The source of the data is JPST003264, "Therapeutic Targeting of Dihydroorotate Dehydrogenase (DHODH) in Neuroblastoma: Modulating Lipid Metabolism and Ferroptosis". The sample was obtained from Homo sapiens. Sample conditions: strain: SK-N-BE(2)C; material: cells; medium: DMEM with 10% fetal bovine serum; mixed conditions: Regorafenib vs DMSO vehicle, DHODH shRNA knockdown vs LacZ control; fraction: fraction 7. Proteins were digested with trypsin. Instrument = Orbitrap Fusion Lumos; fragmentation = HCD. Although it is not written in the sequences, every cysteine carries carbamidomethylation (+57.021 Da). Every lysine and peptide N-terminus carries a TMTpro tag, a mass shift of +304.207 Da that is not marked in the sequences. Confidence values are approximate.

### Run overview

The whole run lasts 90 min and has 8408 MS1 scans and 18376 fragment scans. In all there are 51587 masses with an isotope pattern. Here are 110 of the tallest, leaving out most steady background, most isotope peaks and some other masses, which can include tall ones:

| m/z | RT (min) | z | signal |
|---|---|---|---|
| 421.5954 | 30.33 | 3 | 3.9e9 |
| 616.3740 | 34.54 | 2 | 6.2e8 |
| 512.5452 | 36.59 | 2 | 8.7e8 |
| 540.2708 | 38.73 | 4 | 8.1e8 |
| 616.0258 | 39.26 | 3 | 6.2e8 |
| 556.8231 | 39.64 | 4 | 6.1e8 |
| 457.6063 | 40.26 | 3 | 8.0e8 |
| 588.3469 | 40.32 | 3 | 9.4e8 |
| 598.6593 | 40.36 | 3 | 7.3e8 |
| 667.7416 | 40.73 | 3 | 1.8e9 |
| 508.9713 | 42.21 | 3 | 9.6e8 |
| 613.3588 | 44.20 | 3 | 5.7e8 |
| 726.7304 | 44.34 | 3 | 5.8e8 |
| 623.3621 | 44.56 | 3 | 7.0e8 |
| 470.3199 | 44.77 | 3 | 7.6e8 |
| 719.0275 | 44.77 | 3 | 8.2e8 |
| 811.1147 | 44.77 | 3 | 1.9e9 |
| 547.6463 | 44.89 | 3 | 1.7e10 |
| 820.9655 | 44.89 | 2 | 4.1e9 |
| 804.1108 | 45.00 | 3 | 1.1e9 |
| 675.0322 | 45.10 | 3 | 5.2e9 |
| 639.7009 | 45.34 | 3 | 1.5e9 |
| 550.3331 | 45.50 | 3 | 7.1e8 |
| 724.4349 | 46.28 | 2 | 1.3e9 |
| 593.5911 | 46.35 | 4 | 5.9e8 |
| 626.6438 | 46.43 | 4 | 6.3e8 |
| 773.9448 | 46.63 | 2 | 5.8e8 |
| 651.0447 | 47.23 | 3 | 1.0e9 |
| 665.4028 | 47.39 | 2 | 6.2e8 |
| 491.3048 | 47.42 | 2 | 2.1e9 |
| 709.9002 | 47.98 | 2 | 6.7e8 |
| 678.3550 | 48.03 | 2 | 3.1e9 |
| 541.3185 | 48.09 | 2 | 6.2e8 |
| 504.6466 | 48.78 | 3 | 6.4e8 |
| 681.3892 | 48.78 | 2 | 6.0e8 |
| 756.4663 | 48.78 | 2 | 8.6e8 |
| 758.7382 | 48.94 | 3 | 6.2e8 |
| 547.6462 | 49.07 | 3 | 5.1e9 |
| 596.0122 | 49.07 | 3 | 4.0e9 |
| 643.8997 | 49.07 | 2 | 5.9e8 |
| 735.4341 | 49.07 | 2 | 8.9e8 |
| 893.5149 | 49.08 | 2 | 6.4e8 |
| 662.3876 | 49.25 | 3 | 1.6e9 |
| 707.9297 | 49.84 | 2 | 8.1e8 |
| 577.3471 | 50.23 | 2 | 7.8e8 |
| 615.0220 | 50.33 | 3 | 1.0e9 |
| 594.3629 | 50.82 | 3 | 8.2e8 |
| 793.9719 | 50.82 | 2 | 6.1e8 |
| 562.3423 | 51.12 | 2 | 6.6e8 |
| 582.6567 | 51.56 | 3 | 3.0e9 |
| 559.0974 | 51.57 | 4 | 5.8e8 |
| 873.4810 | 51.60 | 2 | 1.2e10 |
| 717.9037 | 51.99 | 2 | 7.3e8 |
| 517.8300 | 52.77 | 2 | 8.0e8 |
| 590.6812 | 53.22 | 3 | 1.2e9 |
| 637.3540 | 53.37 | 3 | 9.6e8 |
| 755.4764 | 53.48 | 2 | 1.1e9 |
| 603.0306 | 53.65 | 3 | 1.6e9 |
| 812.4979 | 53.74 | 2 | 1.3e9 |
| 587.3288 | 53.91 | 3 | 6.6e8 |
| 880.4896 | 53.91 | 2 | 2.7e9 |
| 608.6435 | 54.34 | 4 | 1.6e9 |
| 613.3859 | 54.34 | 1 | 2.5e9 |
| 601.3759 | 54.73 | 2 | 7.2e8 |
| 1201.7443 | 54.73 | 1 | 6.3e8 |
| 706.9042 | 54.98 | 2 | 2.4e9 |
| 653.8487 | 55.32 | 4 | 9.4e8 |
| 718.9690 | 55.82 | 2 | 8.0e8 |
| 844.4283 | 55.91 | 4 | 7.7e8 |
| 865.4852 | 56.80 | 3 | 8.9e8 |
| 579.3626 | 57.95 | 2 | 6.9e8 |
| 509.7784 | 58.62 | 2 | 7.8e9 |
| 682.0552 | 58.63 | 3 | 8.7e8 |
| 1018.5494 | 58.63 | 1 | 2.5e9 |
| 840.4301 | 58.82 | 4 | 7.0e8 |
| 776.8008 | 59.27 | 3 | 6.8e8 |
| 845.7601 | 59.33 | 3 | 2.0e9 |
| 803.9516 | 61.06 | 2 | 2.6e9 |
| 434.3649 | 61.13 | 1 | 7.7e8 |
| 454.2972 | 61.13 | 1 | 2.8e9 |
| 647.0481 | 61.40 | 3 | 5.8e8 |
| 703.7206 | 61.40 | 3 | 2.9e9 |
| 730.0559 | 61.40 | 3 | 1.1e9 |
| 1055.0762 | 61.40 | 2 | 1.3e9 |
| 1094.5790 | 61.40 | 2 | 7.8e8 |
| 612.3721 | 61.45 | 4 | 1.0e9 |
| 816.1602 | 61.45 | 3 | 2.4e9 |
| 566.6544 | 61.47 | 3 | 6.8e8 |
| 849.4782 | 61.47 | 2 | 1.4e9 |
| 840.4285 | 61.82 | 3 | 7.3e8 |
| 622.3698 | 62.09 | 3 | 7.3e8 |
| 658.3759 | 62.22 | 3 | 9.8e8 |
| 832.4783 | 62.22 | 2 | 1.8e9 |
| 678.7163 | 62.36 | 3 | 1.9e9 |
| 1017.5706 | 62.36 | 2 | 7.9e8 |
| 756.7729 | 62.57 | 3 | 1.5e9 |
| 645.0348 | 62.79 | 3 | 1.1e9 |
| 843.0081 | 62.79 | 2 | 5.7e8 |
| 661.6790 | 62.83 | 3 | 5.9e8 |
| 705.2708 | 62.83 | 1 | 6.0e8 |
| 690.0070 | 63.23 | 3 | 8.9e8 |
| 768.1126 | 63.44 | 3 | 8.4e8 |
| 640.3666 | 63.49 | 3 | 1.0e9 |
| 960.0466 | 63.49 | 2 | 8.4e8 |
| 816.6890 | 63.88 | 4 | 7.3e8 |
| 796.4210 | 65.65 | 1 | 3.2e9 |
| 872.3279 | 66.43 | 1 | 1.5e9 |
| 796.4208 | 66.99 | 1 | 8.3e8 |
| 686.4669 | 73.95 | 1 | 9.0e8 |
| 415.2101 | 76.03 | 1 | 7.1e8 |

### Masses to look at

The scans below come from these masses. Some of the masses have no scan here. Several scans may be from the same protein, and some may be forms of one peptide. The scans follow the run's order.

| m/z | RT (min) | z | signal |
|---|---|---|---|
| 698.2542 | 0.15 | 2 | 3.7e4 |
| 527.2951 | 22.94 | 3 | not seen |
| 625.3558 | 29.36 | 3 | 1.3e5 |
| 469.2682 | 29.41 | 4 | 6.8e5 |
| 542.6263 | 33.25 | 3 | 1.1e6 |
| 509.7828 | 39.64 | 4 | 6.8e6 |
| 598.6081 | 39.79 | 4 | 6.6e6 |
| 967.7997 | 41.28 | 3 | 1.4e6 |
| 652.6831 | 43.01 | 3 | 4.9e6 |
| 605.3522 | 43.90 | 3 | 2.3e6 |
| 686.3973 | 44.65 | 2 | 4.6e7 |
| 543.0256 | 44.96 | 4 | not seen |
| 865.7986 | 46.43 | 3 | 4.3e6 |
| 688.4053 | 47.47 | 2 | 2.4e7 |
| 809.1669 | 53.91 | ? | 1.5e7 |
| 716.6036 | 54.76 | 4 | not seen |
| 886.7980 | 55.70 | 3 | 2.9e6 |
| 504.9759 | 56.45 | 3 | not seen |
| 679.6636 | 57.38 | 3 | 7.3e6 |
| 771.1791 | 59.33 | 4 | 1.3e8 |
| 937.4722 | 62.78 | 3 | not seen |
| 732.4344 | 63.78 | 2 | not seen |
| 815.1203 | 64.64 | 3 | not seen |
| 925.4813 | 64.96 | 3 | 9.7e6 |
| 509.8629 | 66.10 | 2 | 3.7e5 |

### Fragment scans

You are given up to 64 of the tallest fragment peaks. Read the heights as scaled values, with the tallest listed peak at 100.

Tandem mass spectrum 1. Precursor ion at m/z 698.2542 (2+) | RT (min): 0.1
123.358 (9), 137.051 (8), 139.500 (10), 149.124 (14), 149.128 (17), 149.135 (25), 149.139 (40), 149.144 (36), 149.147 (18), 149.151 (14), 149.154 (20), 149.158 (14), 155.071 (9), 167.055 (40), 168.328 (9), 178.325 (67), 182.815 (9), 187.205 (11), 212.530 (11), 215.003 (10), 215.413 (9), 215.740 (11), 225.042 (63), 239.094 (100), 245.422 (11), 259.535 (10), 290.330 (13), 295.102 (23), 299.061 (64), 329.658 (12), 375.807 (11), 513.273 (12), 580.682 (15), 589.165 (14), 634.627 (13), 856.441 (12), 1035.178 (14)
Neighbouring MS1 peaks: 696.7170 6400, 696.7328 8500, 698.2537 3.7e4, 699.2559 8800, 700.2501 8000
Assigned peaks: -
Leading candidate: no reliable match

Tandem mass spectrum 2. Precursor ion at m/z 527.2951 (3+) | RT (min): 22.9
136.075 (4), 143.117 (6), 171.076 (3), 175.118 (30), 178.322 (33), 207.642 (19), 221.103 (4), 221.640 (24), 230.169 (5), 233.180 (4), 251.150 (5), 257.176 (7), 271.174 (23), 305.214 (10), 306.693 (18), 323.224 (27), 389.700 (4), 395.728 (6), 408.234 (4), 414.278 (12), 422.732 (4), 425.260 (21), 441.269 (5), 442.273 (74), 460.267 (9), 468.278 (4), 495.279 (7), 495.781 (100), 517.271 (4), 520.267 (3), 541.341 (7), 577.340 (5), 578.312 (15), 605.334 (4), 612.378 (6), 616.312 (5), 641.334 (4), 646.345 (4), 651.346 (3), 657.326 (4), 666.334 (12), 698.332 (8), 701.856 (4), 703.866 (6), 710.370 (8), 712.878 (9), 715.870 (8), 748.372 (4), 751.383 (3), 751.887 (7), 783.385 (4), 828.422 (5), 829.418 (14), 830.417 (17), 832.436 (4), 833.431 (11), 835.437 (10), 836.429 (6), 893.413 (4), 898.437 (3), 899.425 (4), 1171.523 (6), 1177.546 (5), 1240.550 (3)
Assigned peaks:
y1 +R: 175.118
y3 +HL: 425.260
y5 +TD: 641.334
y6^2 +H: 389.700
b8^2: 578.312
y2-17: 271.174
y3-17: 408.234
cleaved tag: 305.214
Leading candidate: RQAAAHTDHLR
Confidence in the match: highly likely
Other contenders: none

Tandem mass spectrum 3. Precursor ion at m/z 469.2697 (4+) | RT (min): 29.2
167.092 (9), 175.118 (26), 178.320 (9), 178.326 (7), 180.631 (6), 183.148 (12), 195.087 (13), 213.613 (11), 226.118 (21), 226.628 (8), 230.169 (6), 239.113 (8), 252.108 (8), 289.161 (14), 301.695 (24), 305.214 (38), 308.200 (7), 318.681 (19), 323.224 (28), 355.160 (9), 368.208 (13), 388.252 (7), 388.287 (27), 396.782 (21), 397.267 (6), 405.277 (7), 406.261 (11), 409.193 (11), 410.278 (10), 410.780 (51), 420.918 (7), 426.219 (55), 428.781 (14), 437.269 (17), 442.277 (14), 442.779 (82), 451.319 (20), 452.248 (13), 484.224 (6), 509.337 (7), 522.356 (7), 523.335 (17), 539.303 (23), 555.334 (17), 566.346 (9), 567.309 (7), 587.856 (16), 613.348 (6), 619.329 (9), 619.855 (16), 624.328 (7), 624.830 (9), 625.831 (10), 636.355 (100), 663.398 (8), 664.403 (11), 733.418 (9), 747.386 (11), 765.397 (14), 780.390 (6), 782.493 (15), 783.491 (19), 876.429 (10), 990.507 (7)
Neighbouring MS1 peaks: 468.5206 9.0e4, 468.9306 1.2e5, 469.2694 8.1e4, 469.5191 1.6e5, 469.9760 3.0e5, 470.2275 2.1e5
Assigned peaks:
y1 +R: 175.118
y2 +N: 289.161
y3 +H: 426.219
y3^2: 213.613
y4 +I: 539.303
y5 +P: 636.355
y5^2: 318.681
y6 +E: 765.397
y8 +PQ: 990.507
b1 +M(+15.99): 452.248
b2^2 +K: 442.779
b4^2 +PQ: 555.334
b5^2 +E: 619.855
y3-17: 409.193
y5-17: 619.329
y6-18: 747.386
y7-17: 876.429
int PQ: 226.118
int HN: 252.108
int PQE: 355.160
cleaved tag: 305.214
Leading candidate: M(+15.99)KPQEPIHNR
Confidence in the match: almost certain
Other contenders: none

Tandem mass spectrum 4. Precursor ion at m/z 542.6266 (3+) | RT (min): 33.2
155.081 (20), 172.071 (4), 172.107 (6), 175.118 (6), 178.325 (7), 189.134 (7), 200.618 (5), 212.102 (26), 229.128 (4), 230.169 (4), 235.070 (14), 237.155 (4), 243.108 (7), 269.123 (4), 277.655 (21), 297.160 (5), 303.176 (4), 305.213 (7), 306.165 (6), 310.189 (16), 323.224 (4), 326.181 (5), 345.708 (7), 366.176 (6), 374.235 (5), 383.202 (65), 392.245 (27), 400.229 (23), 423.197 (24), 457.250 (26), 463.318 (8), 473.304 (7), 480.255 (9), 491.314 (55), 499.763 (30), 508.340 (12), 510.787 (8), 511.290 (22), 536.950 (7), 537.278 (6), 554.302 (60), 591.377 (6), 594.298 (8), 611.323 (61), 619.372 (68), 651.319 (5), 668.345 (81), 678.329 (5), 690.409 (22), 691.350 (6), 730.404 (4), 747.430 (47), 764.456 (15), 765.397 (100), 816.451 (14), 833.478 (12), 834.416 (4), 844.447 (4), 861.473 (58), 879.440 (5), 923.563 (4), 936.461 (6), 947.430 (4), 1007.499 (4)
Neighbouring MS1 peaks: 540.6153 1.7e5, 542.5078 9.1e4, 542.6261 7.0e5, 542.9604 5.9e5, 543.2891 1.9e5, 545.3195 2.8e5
Assigned peaks:
y1 +R(+14.02): 189.134
y3 +GG: 303.176
y4 +P: 400.229
y4^2: 200.618
y5 +G: 457.250
y5^2: 229.128
y6 +P: 554.302
y6^2: 277.655
y7 +G: 611.323
y7^2: 306.165
y8 +G: 668.345
y9 +P: 765.397
y9^2: 383.202
y10 +N: 879.440
y11 +G: 936.461
y12 +A: 1007.499
b1 +S: 392.245
b2 +V: 491.314
b3 +Q: 619.372
b4 +A: 690.409
b5 +G: 747.430
b6 +N: 861.473
y1-17: 172.107
y6-17: 537.278
y7-17: 594.298
y8-17: 651.319
b2-18: 473.304
b5-17: 730.404
b6-17: 844.447
a2: 463.318
a3: 591.377
a6: 833.478
precursor-17^3: 536.950
int PG: 155.081
int GN: 172.071
int NP: 212.102
int AGN: 243.108
int GNP: 269.123
int PGGPG: 366.176
cleaved tag: 305.213
Leading candidate: SVQAGNPGGPGPGGR(+14.02)
Confidence in the match: highly likely
Other contenders: none

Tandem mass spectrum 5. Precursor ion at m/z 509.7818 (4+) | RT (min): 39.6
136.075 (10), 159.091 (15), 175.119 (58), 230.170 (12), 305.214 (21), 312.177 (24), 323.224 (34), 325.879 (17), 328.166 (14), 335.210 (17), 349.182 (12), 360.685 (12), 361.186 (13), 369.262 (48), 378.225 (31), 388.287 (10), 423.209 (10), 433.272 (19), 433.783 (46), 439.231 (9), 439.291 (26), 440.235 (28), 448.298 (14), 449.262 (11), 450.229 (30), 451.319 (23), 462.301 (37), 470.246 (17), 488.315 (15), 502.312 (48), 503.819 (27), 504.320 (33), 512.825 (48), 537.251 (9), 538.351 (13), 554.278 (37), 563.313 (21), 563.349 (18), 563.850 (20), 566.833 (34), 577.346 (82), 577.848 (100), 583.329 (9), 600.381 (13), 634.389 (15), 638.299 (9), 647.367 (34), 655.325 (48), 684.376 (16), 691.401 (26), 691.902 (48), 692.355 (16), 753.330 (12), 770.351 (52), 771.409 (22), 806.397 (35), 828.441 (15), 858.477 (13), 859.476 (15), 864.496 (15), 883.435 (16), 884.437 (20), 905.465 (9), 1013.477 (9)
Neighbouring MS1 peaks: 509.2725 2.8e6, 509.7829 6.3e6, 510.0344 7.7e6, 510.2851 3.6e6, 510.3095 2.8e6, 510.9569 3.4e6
Assigned peaks:
y1 +R: 175.119
y2 +H: 312.177
y3 +Q: 440.235
y4 +N: 554.278
y5 +T: 655.325
y5^2: 328.166
y6 +D: 770.351
y7 +L: 883.435
b1^2 +K: 369.262
b2^2 +W: 462.301
b3^2 +T: 512.825
b4^2 +E: 577.346
b6^2 +LD: 691.401
y3-17: 423.209
y4-17: 537.251
y5-17: 638.299
y6-17: 753.330
b3-18^2: 503.819
immonium W: 159.091
cleaved tag: 305.214
b3-18^2 iso1: 504.320
b4^2 iso1: 577.848
Leading candidate: KWTELDTNQHR
Confidence in the match: almost certain
Other contenders: none

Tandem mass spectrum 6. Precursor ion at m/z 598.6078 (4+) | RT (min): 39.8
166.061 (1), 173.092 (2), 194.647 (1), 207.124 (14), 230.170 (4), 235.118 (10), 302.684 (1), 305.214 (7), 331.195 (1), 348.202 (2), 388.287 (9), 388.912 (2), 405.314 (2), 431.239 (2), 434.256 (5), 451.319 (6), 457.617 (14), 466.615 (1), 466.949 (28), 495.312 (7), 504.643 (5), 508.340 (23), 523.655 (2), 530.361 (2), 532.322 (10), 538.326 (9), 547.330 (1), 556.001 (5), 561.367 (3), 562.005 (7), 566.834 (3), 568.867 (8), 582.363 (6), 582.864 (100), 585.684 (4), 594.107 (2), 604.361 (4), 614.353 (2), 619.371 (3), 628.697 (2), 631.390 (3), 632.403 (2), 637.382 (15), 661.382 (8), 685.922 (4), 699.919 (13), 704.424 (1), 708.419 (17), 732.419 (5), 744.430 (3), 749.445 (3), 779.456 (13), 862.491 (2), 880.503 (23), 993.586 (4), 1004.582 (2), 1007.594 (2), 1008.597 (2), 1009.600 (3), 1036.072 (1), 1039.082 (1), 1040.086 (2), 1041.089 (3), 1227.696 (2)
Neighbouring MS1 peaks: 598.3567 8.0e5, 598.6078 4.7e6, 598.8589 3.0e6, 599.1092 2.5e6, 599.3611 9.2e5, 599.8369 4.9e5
Assigned peaks:
y1 +K: 451.319
y2 +G: 508.340
y3 +E: 637.382
y4 +A: 708.419
y5 +A: 779.456
y6 +T: 880.503
y7 +I: 993.586
y9 +PH: 1227.696
y9^2: 614.353
b1 +E: 434.256
b3 +VA: 604.361
b4 +G: 661.382
b5 +A: 732.419
b6^2 +K: 582.864
b7^2 +P: 631.390
b8^2 +H: 699.919
b8^3: 466.949
b9^3 +I: 504.643
b10^3 +T: 538.326
b11^3 +A: 562.005
b12^3 +A: 585.684
b13^3 +E: 628.697
y3-18: 619.371
y6-18: 862.491
a5: 704.424
precursor-18^4: 594.107
int TA: 173.092
int PH-28: 207.124
int PH: 235.118
int PHI: 348.202
int KP: 530.361
int GAK: 561.367
int AGAK: 632.403
cleaved tag: 305.214
Leading candidate: EVAGAKPHITAAEGK
Confidence in the match: almost certain
Other contenders: none

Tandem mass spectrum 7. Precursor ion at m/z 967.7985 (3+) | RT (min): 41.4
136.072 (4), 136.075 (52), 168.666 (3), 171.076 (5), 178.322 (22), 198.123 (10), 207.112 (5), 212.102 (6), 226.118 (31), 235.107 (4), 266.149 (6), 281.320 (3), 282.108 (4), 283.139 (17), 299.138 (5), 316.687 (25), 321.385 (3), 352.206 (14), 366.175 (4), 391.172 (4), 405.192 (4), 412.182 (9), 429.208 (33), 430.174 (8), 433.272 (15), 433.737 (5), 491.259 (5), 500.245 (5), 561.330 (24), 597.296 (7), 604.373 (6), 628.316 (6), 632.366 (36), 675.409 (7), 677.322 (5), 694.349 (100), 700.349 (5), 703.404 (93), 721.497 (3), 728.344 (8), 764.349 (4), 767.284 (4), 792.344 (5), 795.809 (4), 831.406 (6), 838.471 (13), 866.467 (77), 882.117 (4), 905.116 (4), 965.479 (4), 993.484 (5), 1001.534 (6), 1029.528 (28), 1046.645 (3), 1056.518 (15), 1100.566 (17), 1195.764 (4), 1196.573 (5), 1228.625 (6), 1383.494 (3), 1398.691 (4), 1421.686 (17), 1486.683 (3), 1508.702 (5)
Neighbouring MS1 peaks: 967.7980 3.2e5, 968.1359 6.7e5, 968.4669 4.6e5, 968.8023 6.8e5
Assigned peaks:
y4: 429.208
y5 +A: 500.245
y6 +P: 597.296
y7 +P: 694.349
y8 +H: 831.406
y10 +PQ: 1056.518
b1 +Q: 433.272
b2 +Q: 561.330
b3 +A: 632.366
b4 +A: 703.404
b5 +Y: 866.467
b6 +Y: 1029.528
b7 +A: 1100.566
b8 +Q: 1228.625
y4-17: 412.182
y7-17: 677.322
y12-64: 1196.573
y14-64: 1421.686
b10-18: 1398.691
a3: 604.373
a4: 675.409
a5: 838.471
a6: 1001.534
int PQ-28: 198.123
int AY-28: 207.112
int PQ: 226.118
int AY: 235.107
int PPA: 266.149
int PQG: 283.139
int PQGM(+15.99): 430.174
int PPAPQ: 491.259
int PQHPPA: 628.316
immonium Y: 136.075
Leading candidate: QQAAYYAQTSPQGM(+15.99)PQHPPAPQGQ
Confidence in the match: almost certain
Other contenders: none

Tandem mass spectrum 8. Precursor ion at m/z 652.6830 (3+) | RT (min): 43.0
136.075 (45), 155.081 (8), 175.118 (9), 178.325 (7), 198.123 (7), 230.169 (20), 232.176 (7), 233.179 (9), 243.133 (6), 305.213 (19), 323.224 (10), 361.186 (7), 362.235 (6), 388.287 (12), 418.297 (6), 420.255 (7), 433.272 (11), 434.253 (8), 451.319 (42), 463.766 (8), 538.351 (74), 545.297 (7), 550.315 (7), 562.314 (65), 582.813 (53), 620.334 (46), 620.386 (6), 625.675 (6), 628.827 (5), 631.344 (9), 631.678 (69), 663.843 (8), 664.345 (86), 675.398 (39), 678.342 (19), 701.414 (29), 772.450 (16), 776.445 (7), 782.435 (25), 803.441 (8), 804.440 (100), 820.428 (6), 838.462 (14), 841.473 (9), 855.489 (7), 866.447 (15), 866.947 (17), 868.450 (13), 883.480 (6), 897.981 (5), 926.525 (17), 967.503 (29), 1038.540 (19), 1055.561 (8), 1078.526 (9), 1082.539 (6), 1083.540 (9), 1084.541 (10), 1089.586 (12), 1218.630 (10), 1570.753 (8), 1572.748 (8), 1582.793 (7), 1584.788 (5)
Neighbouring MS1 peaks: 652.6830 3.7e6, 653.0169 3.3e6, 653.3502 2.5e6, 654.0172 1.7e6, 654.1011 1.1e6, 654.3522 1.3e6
Assigned peaks: -
Leading candidate: not identified

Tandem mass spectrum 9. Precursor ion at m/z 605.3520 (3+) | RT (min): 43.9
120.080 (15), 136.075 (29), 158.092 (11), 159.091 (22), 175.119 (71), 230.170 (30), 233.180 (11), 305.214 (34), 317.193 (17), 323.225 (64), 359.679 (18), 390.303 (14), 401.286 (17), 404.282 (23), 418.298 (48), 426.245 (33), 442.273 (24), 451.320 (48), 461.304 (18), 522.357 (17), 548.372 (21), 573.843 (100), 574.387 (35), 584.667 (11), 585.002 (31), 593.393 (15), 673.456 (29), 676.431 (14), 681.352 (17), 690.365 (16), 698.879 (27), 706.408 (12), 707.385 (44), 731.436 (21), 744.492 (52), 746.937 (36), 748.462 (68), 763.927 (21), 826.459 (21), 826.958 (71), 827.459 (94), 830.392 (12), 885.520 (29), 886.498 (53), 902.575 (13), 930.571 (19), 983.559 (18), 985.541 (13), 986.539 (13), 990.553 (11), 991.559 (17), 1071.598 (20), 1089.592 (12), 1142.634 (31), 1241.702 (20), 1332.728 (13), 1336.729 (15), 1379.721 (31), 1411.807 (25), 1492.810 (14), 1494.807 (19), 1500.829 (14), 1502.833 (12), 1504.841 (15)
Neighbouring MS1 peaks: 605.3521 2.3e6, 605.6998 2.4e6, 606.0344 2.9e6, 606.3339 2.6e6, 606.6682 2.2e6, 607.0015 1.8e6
Assigned peaks:
y1 +R: 175.119
y3 +LL: 401.286
y8: 886.498
y12^2: 698.879
b1 +I: 418.298
b10^2: 707.385
b11^2 +L: 763.927
y1-17: 158.092
y12-17: 1379.721
y12-17^2: 690.365
a1: 390.303
cleaved tag: 305.214
Leading candidate: IPQERPTSAELLR
Confidence in the match: highly likely
Other contenders: none

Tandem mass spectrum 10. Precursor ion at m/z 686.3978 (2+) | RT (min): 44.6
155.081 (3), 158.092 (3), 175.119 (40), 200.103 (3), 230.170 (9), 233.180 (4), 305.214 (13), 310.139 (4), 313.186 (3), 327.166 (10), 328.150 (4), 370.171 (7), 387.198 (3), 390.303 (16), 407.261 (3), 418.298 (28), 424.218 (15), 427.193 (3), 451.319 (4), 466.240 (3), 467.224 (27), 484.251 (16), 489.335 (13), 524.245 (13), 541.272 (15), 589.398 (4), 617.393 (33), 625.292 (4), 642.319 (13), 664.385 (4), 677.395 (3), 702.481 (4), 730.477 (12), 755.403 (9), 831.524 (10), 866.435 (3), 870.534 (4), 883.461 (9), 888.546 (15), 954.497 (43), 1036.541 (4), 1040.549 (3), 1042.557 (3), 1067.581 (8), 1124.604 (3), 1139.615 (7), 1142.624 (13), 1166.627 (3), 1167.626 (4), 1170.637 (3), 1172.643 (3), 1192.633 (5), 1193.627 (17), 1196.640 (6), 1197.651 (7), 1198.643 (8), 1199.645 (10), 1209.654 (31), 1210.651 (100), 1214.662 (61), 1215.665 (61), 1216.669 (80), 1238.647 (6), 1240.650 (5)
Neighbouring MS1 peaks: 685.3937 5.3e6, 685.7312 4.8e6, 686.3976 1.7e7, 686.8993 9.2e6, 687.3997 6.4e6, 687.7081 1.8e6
Assigned peaks:
y1 +R: 175.119
y3 +PD: 387.198
y4 +P: 484.251
y5 +G: 541.272
y6 +T: 642.319
y7 +I: 755.403
y8 +Q: 883.461
y9 +A: 954.497
b1 +I: 418.298
b2 +A: 489.335
b3 +Q: 617.393
b4 +I: 730.477
b5 +T: 831.524
b6 +G: 888.546
y1-17: 158.092
y3-17: 370.171
y4-18: 466.240
y4-17: 467.224
y5-17: 524.245
y6-17: 625.292
y8-17: 866.435
b6-18: 870.534
a1: 390.303
a3: 589.398
a4: 702.481
precursor-18^2: 677.395
int PPD: 310.139
int AQI: 313.186
cleaved tag: 305.214
Leading candidate: IAQITGPPDR
Confidence in the match: almost certain
Other contenders: none

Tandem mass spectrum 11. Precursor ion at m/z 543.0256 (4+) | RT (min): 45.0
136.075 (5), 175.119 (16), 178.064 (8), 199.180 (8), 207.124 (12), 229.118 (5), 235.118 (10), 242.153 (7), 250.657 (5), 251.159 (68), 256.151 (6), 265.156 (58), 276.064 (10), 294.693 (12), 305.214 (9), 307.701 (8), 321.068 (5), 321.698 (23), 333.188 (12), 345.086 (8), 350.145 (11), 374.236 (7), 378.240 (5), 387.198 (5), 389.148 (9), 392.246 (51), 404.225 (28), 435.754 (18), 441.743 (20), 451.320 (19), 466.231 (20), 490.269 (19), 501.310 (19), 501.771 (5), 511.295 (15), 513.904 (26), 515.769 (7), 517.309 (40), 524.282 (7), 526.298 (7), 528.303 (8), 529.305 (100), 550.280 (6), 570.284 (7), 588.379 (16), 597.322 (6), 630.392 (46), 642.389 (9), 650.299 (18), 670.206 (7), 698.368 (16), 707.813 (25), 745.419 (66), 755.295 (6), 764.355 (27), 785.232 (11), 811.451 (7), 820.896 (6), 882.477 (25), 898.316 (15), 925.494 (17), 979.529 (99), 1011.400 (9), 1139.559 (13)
Assigned peaks:
y1 +R: 175.119
y3 +GT: 333.188
y4 +A: 404.225
y5 +L: 517.309
y6 +I: 630.392
y7 +D: 745.419
y8 +H: 882.477
y8^2: 441.743
y9 +P: 979.529
y9^2: 490.269
y10 +C: 1139.559
y10^2: 570.284
y11^2 +C: 650.299
y12^2 +D: 707.813
y13^2 +L: 764.355
y14^2 +L: 820.896
b1 +S: 392.246
b2 +H: 529.305
b2^2: 265.156
b3 +L: 642.389
b3^2: 321.698
b4^2 +L: 378.240
b5^2 +D: 435.754
b6^2 +C: 515.769
b10^3: 513.904
y4-17: 387.198
b2-18: 511.295
b2-18^2: 256.151
a2: 501.310
int PH-28: 207.124
int LD: 229.118
int PH: 235.118
int DC: 276.064
int CC: 321.068
int PHD: 350.145
int LDC: 389.148
cleaved tag: 305.214
Leading candidate: SHLLDCCPHDILAGTR
Confidence in the match: almost certain
Other contenders: none

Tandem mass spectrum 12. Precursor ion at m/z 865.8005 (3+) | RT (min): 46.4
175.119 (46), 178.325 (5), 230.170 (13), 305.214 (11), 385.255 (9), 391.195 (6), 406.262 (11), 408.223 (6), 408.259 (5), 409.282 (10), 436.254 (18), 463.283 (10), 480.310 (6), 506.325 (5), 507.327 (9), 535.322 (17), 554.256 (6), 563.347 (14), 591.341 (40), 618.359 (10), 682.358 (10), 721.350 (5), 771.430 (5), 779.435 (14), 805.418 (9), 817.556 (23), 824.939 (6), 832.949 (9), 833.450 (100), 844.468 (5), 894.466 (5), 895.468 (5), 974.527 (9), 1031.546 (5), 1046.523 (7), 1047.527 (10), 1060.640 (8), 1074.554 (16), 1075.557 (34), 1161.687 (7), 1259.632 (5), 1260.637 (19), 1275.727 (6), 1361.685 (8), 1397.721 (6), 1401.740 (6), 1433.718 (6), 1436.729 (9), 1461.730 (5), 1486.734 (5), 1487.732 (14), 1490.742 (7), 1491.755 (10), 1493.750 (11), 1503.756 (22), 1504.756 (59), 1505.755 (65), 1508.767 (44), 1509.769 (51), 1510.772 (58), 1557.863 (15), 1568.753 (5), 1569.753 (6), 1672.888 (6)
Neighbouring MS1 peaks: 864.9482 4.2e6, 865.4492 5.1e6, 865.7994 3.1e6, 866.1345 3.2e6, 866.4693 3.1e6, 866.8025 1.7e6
Assigned peaks:
y1 +R: 175.119
y3 +PL: 385.255
y4 +K: 817.556
y4^2: 409.282
y7 +GAD: 1060.640
y8 +T: 1161.687
y9 +N: 1275.727
y12 +GPQ: 1557.863
y12^2: 779.435
y13 +D: 1672.888
b1 +M: 436.254
b2 +V: 535.322
b3 +M(+15.99): 682.358
b3-64: 618.359
b6-64: 974.527
b7-64: 1031.546
a1: 408.259
a2: 507.327
precursor-64^3: 844.468
cleaved tag: 305.214
Leading candidate: MVM(+15.99)IQDGPQNTGADKPLR
Confidence in the match: almost certain
Other contenders: none
Probably mixed in: TGQPM(+15.99)INLYTDR, 2+, precursor 864.95. Ions: y3 391.195, b2 463.283, y4 554.256, b3 591.341, y7 894.466

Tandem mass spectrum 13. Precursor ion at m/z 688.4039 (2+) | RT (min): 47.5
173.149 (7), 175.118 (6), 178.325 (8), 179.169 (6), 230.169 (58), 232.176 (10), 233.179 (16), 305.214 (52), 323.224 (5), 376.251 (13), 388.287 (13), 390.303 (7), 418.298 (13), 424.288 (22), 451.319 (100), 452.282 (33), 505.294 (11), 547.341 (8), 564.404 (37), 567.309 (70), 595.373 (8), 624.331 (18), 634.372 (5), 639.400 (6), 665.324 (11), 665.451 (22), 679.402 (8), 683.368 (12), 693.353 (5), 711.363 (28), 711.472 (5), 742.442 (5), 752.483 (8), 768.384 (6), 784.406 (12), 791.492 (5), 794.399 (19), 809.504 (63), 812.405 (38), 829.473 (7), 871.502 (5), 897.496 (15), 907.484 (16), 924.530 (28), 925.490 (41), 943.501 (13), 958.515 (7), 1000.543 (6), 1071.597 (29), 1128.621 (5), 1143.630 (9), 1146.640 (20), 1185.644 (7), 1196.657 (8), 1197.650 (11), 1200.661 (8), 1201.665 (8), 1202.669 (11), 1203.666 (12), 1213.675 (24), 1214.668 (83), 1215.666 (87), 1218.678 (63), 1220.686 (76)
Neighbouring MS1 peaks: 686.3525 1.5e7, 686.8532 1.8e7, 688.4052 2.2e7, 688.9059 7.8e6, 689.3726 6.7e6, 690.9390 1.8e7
Assigned peaks:
y1 +K: 451.319
y3 +GS: 595.373
y4 +F: 742.442
y5 +S: 829.473
y6 +E: 958.515
b1 +I: 418.298
b2 +E: 547.341
b3 +S: 634.372
b6 +FGS: 925.490
b6-18: 907.484
a1: 390.303
a6: 897.496
precursor-18^2: 679.402
cleaved tag: 305.214
Leading candidate: IESFGSK
Confidence in the match: almost certain
Other contenders: none

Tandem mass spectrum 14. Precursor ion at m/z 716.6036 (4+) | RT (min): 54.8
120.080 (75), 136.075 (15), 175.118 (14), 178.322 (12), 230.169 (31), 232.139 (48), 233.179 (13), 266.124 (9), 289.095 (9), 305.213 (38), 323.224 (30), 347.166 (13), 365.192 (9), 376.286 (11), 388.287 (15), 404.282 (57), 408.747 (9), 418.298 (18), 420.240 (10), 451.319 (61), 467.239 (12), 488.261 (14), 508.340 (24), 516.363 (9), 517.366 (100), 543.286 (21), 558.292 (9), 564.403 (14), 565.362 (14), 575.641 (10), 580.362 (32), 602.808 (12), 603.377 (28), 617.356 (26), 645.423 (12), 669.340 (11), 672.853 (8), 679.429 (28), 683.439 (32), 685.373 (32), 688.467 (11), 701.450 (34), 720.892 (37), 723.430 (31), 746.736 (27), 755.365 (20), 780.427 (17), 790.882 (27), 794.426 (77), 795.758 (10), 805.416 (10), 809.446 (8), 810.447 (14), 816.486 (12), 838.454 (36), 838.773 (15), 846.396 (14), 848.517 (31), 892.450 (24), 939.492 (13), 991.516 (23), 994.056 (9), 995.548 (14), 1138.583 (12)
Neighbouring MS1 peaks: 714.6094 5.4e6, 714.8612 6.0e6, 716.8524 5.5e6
Assigned peaks:
y1 +K: 451.319
y2 +G: 508.340
y3 +G: 565.362
y5 +GT: 723.430
y6 +N(+0.98): 838.454
y7^2 +H: 488.261
y10^2 +FTN: 669.340
y12^2 +GD: 755.365
y13^2 +A: 790.882
b1 +V: 404.282
b2 +I: 517.366
b4 +PS: 701.450
b5 +F: 848.517
b6 +M(+15.99): 995.548
y14-17^2: 846.396
b4-18: 683.439
a1: 376.286
int CQ: 289.095
immonium F: 120.080
cleaved tag: 305.213
Leading candidate: VIPSFM(+15.99)CQAGDFTNHN(+0.98)GTGGK
Confidence in the match: almost certain
Other contenders: none

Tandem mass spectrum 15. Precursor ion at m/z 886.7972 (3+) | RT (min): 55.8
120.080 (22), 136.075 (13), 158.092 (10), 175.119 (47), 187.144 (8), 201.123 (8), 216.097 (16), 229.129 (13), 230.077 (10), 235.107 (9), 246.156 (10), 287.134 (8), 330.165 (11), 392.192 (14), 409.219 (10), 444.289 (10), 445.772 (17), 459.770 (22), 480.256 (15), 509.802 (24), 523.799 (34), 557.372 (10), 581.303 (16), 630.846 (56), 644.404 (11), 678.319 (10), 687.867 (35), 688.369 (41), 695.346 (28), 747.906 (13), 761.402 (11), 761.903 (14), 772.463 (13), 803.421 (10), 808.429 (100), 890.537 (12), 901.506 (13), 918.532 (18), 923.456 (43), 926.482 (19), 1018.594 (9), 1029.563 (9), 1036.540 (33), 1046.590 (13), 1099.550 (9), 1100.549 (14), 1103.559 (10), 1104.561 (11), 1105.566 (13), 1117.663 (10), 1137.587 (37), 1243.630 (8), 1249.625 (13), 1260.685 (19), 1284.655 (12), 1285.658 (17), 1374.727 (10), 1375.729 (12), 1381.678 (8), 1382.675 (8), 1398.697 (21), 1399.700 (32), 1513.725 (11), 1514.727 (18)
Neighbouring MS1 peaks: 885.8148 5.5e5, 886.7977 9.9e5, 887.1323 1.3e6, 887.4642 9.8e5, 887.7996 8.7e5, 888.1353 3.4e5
Assigned peaks:
y1 +R: 175.119
y2 +A: 246.156
y3 +Y: 409.219
y4 +A: 480.256
y5 +T: 581.303
y6 +N: 695.346
y7 +I: 808.429
y8 +D: 923.456
y9 +L: 1036.540
y10 +T: 1137.587
y11 +F: 1284.655
y12 +N: 1398.697
y13 +D: 1513.725
b5: 918.532
b5^2: 459.770
b6 +Q: 1046.590
b6^2: 523.799
b8 +VD: 1260.685
b8^2: 630.846
b9 +N: 1374.727
b9^2: 687.867
b10^2 +F: 761.402
y1-17: 158.092
y2-17: 229.129
y3-17: 392.192
y6-17: 678.319
y12-17: 1381.678
b2-17: 557.372
b3-17: 644.404
b4-17: 772.463
b5-17: 901.506
b6-17: 1029.563
a5: 890.537
a6: 1018.594
int LS: 201.123
int SQ: 216.097
int DN: 230.077
int AY: 235.107
int NTA: 287.134
int TLD: 330.165
immonium F: 120.080
immonium Y: 136.075
b9^2 iso1: 688.369
b10^2 iso1: 761.903
y11 iso1: 1285.658
b9 iso1: 1375.729
y12-17 iso1: 1382.675
y12 iso1: 1399.700
y13 iso1: 1514.727
Leading candidate: RLSQEQVDNFTLDINTAYAR
Confidence in the match: almost certain
Other contenders: none

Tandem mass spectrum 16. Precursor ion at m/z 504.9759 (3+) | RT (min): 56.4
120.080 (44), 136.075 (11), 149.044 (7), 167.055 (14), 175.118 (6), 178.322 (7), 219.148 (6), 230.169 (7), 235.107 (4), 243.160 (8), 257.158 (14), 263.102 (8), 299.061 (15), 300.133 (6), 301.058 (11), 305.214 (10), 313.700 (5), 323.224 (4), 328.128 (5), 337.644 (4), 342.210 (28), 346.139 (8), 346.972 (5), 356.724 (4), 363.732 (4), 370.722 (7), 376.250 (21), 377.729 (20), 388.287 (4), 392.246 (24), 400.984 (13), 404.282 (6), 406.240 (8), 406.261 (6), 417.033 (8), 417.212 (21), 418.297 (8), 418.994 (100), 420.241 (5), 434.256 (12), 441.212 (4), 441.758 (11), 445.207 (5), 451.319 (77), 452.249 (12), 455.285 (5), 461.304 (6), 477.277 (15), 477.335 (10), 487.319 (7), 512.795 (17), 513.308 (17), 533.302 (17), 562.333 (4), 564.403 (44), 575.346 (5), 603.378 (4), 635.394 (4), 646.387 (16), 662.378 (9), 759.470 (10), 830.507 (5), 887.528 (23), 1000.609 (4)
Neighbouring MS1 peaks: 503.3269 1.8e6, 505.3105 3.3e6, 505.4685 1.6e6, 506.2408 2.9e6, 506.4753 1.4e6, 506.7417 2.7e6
Assigned peaks:
y1 +R: 175.118
y5: 533.302
y6 +L: 646.387
y7 +L: 759.470
y8 +A: 830.507
y9 +G: 887.528
y10 +L: 1000.609
b1 +A: 376.250
b2 +H: 513.308
b2^2: 257.158
b3^2 +L: 313.700
b4^2 +G: 342.210
b5^2 +A: 377.729
cleaved tag: 305.214
Leading candidate: AHLGALLSALSR
Confidence in the match: almost certain
Other contenders: none

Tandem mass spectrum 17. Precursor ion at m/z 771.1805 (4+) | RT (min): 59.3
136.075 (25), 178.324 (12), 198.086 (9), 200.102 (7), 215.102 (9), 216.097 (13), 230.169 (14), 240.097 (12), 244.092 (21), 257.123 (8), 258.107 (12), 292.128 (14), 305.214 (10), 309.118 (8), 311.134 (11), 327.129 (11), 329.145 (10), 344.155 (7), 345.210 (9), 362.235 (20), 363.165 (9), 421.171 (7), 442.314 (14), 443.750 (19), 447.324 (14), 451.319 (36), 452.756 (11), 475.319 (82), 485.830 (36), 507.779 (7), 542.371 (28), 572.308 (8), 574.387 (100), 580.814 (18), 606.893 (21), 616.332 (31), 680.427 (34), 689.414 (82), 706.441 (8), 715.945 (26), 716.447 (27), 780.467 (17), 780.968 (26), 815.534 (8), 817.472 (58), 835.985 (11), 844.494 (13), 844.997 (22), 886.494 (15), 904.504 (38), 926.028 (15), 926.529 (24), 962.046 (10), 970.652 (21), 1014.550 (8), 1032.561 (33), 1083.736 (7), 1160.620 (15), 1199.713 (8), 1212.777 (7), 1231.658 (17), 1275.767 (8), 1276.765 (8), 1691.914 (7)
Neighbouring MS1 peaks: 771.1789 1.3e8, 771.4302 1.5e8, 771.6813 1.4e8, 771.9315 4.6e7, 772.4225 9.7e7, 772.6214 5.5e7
Assigned peaks:
y1 +K: 451.319
y2^2 +K: 442.314
y3 +S: 970.652
y3^2: 485.830
y4 +I: 1083.736
y4^2: 542.371
y5 +E: 1212.777
y5^2: 606.893
y6^2 +F: 680.427
y7^2 +A: 715.945
y8^2 +E: 780.467
y9^2 +Q: 844.494
y10^2 +Y: 926.028
b1 +G: 362.235
b2 +I: 475.319
b3 +V: 574.387
b4 +D: 689.414
b5 +Q: 817.472
b6 +S: 904.504
b7 +Q: 1032.561
b8 +Q: 1160.620
b9 +A: 1231.658
y9-17^2: 835.985
b6-18: 886.494
b7-18: 1014.550
a2: 447.324
int QS-18: 198.086
int QA: 200.102
int VD: 215.102
int QS: 216.097
int QE-18: 240.097
int DQ: 244.092
int QQ: 257.123
int QE: 258.107
int YQ: 292.128
int QEA-18: 311.134
int QEA: 329.145
int QSQ: 344.155
int QAY: 363.165
int YQE: 421.171
immonium Y: 136.075
cleaved tag: 305.214
y7^2 iso1: 716.447
y8^2 iso1: 780.968
y9^2 iso1: 844.997
y10^2 iso1: 926.529
Leading candidate: GIVDQSQQAYQEAFEISKK
Confidence in the match: almost certain
Other contenders: none

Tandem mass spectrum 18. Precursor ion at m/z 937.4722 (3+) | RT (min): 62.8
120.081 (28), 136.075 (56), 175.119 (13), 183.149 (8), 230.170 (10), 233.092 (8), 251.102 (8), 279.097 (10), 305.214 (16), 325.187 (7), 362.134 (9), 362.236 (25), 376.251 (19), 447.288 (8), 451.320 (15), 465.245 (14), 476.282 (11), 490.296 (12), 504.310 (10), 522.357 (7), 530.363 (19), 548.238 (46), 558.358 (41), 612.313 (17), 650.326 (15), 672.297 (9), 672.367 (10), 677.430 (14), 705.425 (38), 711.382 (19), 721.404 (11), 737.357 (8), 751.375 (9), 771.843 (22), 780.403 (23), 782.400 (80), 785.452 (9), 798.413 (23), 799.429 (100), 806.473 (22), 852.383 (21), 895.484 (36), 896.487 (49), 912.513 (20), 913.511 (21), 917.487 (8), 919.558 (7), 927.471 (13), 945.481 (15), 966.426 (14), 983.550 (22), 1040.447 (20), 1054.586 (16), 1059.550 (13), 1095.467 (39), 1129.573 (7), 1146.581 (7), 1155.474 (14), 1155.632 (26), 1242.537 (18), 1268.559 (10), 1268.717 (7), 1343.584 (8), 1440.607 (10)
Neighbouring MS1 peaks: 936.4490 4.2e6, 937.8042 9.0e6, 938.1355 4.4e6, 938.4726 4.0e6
Assigned peaks:
y1 +R: 175.119
y4 +SLT: 476.282
y7 +PPE: 799.429
y8 +I: 912.513
y9 +A: 983.550
y10 +A: 1054.586
y11 +T: 1155.632
y12 +L: 1268.717
b1 +A: 376.251
b2 +N: 490.296
b3 +C: 650.326
b4 +S: 737.357
b5 +D: 852.383
b6 +N: 966.426
b7 +E: 1095.467
b8 +F: 1242.537
b9 +T: 1343.584
y7-17: 782.400
y8-17: 895.484
immonium F: 120.081
cleaved tag: 305.214
y8 iso1: 913.511
Leading candidate: ANCSDNEFTQALTAAIPPESLTR
Confidence in the match: almost certain
Other contenders: none

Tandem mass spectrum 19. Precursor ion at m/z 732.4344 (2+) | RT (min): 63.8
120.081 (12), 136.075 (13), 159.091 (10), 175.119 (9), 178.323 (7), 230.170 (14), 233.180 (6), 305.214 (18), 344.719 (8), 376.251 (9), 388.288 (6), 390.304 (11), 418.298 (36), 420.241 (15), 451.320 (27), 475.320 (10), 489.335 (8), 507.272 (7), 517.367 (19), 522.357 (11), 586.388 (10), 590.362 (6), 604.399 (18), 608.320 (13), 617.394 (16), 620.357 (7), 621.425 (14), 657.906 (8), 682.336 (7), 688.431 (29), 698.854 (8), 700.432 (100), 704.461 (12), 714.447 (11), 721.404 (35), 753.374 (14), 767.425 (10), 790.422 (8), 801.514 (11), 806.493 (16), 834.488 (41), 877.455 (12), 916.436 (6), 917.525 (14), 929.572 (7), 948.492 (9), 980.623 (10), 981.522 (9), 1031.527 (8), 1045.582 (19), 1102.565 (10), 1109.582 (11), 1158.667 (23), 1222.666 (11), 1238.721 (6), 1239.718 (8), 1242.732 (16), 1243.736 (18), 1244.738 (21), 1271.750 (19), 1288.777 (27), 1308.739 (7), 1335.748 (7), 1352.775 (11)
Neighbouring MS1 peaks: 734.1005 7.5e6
Assigned peaks: -
Leading candidate: no confident match

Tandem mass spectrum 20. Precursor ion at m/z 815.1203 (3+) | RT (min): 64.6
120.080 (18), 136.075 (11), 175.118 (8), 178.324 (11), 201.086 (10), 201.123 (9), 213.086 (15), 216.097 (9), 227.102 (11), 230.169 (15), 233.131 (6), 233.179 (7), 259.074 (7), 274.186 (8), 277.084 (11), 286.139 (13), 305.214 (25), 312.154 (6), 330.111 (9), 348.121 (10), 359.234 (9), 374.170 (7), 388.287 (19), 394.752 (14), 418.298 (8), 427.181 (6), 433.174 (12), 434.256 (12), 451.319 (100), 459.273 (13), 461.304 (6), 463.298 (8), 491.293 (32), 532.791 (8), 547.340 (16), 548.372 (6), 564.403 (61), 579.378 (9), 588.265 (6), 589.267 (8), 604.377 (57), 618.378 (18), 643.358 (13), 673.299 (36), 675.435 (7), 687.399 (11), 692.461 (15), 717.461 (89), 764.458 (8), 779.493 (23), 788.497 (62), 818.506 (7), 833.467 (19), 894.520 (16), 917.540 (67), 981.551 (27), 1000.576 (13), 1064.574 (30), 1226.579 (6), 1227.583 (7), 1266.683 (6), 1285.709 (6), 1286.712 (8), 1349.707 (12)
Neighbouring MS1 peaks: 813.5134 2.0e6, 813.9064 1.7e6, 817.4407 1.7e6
Assigned peaks:
y1 +K: 451.319
y2 +L: 564.403
y3 +Q: 692.461
y4 +S: 779.493
y5 +D: 894.520
y6 +S: 981.551
y9 +GDL: 1266.683
b1 +W: 491.293
b2 +L: 604.377
b3 +L: 717.461
b4 +A: 788.497
b5 +E: 917.540
b6 +M(+15.99): 1064.574
b9 +LGD: 1349.707
y3-17: 675.435
b6-64: 1000.576
b9-64: 1285.709
a1: 463.298
int AE: 201.086
int LS: 201.123
int SQ: 216.097
int EM(+15.99)-18: 259.074
int EM(+15.99): 277.084
int LGD: 286.139
int AEM(+15.99)-18: 330.111
int AEM(+15.99): 348.121
int M(+15.99)LGD: 433.174
cleaved tag: 305.214
b9-64 iso1: 1286.712
Leading candidate: WLLAEM(+15.99)LGDLSDSQLK
Confidence in the match: highly likely
Other contenders: none

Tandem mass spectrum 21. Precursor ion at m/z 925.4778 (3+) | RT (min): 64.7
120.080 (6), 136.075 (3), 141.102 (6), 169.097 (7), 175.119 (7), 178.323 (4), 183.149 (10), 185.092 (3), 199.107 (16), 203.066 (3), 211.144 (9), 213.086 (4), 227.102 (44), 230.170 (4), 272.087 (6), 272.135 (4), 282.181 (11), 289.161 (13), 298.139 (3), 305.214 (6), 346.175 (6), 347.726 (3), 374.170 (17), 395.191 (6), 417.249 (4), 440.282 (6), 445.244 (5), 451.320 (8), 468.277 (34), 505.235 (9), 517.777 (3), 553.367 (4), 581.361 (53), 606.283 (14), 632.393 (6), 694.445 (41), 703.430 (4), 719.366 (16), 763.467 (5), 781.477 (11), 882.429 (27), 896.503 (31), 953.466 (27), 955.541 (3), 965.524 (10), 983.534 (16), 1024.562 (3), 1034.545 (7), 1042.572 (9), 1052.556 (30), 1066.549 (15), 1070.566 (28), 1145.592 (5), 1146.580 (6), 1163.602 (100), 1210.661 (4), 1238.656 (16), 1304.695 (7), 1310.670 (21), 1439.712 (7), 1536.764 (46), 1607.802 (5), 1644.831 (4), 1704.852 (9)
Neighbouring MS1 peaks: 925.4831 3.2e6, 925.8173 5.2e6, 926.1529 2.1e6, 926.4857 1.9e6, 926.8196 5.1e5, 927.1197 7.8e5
Assigned peaks:
y1 +R: 175.119
y2 +N: 289.161
y4 +SE: 505.235
y5 +T: 606.283
y6 +L: 719.366
y7 +Y: 882.429
y8 +A: 953.466
y9 +L: 1066.549
y10 +P: 1163.602
y11 +F: 1310.670
y12 +E: 1439.712
y13 +P: 1536.764
y14 +A: 1607.802
y15 +P: 1704.852
b1 +Y: 468.277
b2 +I: 581.361
b3 +L: 694.445
b4 +S: 781.477
b5 +D: 896.503
b6 +S: 983.534
b7 +S: 1070.566
b9 +PA: 1238.656
y2-17: 272.135
y10-18: 1145.592
y10-17: 1146.580
b4-18: 763.467
b6-18: 965.524
b7-18: 1052.556
a1: 440.282
a2: 553.367
a6: 955.541
a7: 1042.572
a9: 1210.661
int PA-28: 141.102
int PA: 169.097
int PL-28: 183.149
int SP: 185.092
int PE-28: 199.107
int SD: 203.066
int PL: 211.144
int PE: 227.102
int PLA: 282.181
int APE: 298.139
int PEF: 374.170
int PAPE: 395.191
int PLAY: 445.244
immonium F: 120.080
immonium Y: 136.075
cleaved tag: 305.214
Leading candidate: YILSDSSPAPEFPLAYLTSENR
Confidence in the match: almost certain
Other contenders: none

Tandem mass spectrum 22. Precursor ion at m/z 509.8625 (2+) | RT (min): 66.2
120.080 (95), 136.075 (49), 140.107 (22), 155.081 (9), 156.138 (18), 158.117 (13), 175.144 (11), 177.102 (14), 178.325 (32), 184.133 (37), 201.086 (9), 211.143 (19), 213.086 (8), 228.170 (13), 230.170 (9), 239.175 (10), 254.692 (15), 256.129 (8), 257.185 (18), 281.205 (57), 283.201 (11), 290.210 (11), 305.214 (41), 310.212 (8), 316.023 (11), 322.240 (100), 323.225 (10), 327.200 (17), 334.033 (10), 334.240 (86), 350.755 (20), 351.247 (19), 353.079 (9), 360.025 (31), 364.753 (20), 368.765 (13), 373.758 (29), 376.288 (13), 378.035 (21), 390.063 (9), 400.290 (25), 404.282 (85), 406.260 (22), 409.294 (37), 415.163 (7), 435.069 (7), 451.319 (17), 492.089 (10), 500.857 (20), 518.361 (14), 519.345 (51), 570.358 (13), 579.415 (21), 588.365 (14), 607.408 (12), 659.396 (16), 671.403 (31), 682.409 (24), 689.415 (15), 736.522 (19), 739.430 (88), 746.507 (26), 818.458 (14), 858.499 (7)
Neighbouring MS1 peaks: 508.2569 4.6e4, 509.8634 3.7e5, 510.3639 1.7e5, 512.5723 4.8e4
Assigned peaks: -
Leading candidate: not identified

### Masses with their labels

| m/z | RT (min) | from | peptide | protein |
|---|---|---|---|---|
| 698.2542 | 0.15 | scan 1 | unassigned | - |
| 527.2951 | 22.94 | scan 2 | RQAAAHTDHLR | IMMT |
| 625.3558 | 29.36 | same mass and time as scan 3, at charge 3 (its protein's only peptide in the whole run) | M(+15.99)KPQEPIHNR | MTMR2 (rests on one peptide) |
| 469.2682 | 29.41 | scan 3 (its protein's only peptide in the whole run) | M(+15.99)KPQEPIHNR | MTMR2 (rests on one peptide) |
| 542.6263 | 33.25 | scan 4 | SVQAGNPGGPGPGGR(+14.02) | FUBP1 |
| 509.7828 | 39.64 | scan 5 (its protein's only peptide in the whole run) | KWTELDTNQHR | STRIP1 (rests on one peptide) |
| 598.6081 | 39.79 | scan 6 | EVAGAKPHITAAEGK | IMMT |
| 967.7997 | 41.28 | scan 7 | QQAAYYAQTSPQGM(+15.99)PQHPPAPQGQ | FUBP1 |
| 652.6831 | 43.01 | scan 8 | unassigned | - |
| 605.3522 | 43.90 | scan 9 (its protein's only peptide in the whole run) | IPQERPTSAELLR | TAOK3 (rests on one peptide) |
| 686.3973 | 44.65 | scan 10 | IAQITGPPDR | FUBP1 |
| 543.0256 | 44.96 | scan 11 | SHLLDCCPHDILAGTR | LUC7L |
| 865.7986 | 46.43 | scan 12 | MVM(+15.99)IQDGPQNTGADKPLR | FUBP1 |
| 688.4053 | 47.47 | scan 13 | IESFGSK | PPIF |
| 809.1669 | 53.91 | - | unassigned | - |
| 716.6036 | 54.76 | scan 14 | VIPSFM(+15.99)CQAGDFTNHN(+0.98)GTGGK | PPIF |
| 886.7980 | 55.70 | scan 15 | RLSQEQVDNFTLDINTAYAR | IMMT |
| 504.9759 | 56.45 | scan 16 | AHLGALLSALSR | RASA4 (or a close relative) |
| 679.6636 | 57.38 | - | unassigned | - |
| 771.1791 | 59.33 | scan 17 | GIVDQSQQAYQEAFEISKK | YWHAZ |
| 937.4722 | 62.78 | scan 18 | ANCSDNEFTQALTAAIPPESLTR | IMMT |
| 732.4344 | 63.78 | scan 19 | unassigned | - |
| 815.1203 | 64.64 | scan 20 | WLLAEM(+15.99)LGDLSDSQLK | EIF3K |
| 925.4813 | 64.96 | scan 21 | YILSDSSPAPEFPLAYLTSENR | CPT2 |
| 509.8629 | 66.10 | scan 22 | unassigned | - |

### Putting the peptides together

- Scans 2, 6, 15 and 18: 4 peptides of MICOS complex subunit MIC60 (IMMT, Q16891). These scans cover residues 316-330, 485-495, 526-545 and 601-623 of its 758 residues.
- Scans 4, 7, 10 and 12: 4 peptides of Far upstream element-binding protein 1 (FUBP1, Q96AE4). These scans cover residues 219-236, 322-331, 345-359 and 621-644 of its 644 residues.
- Scans 13 and 14: 2 peptides of Peptidyl-prolyl cis-trans isomerase F, mitochondrial (PPIF, P30405). These scans cover residues 98-118 and 184-190 of its 207 residues.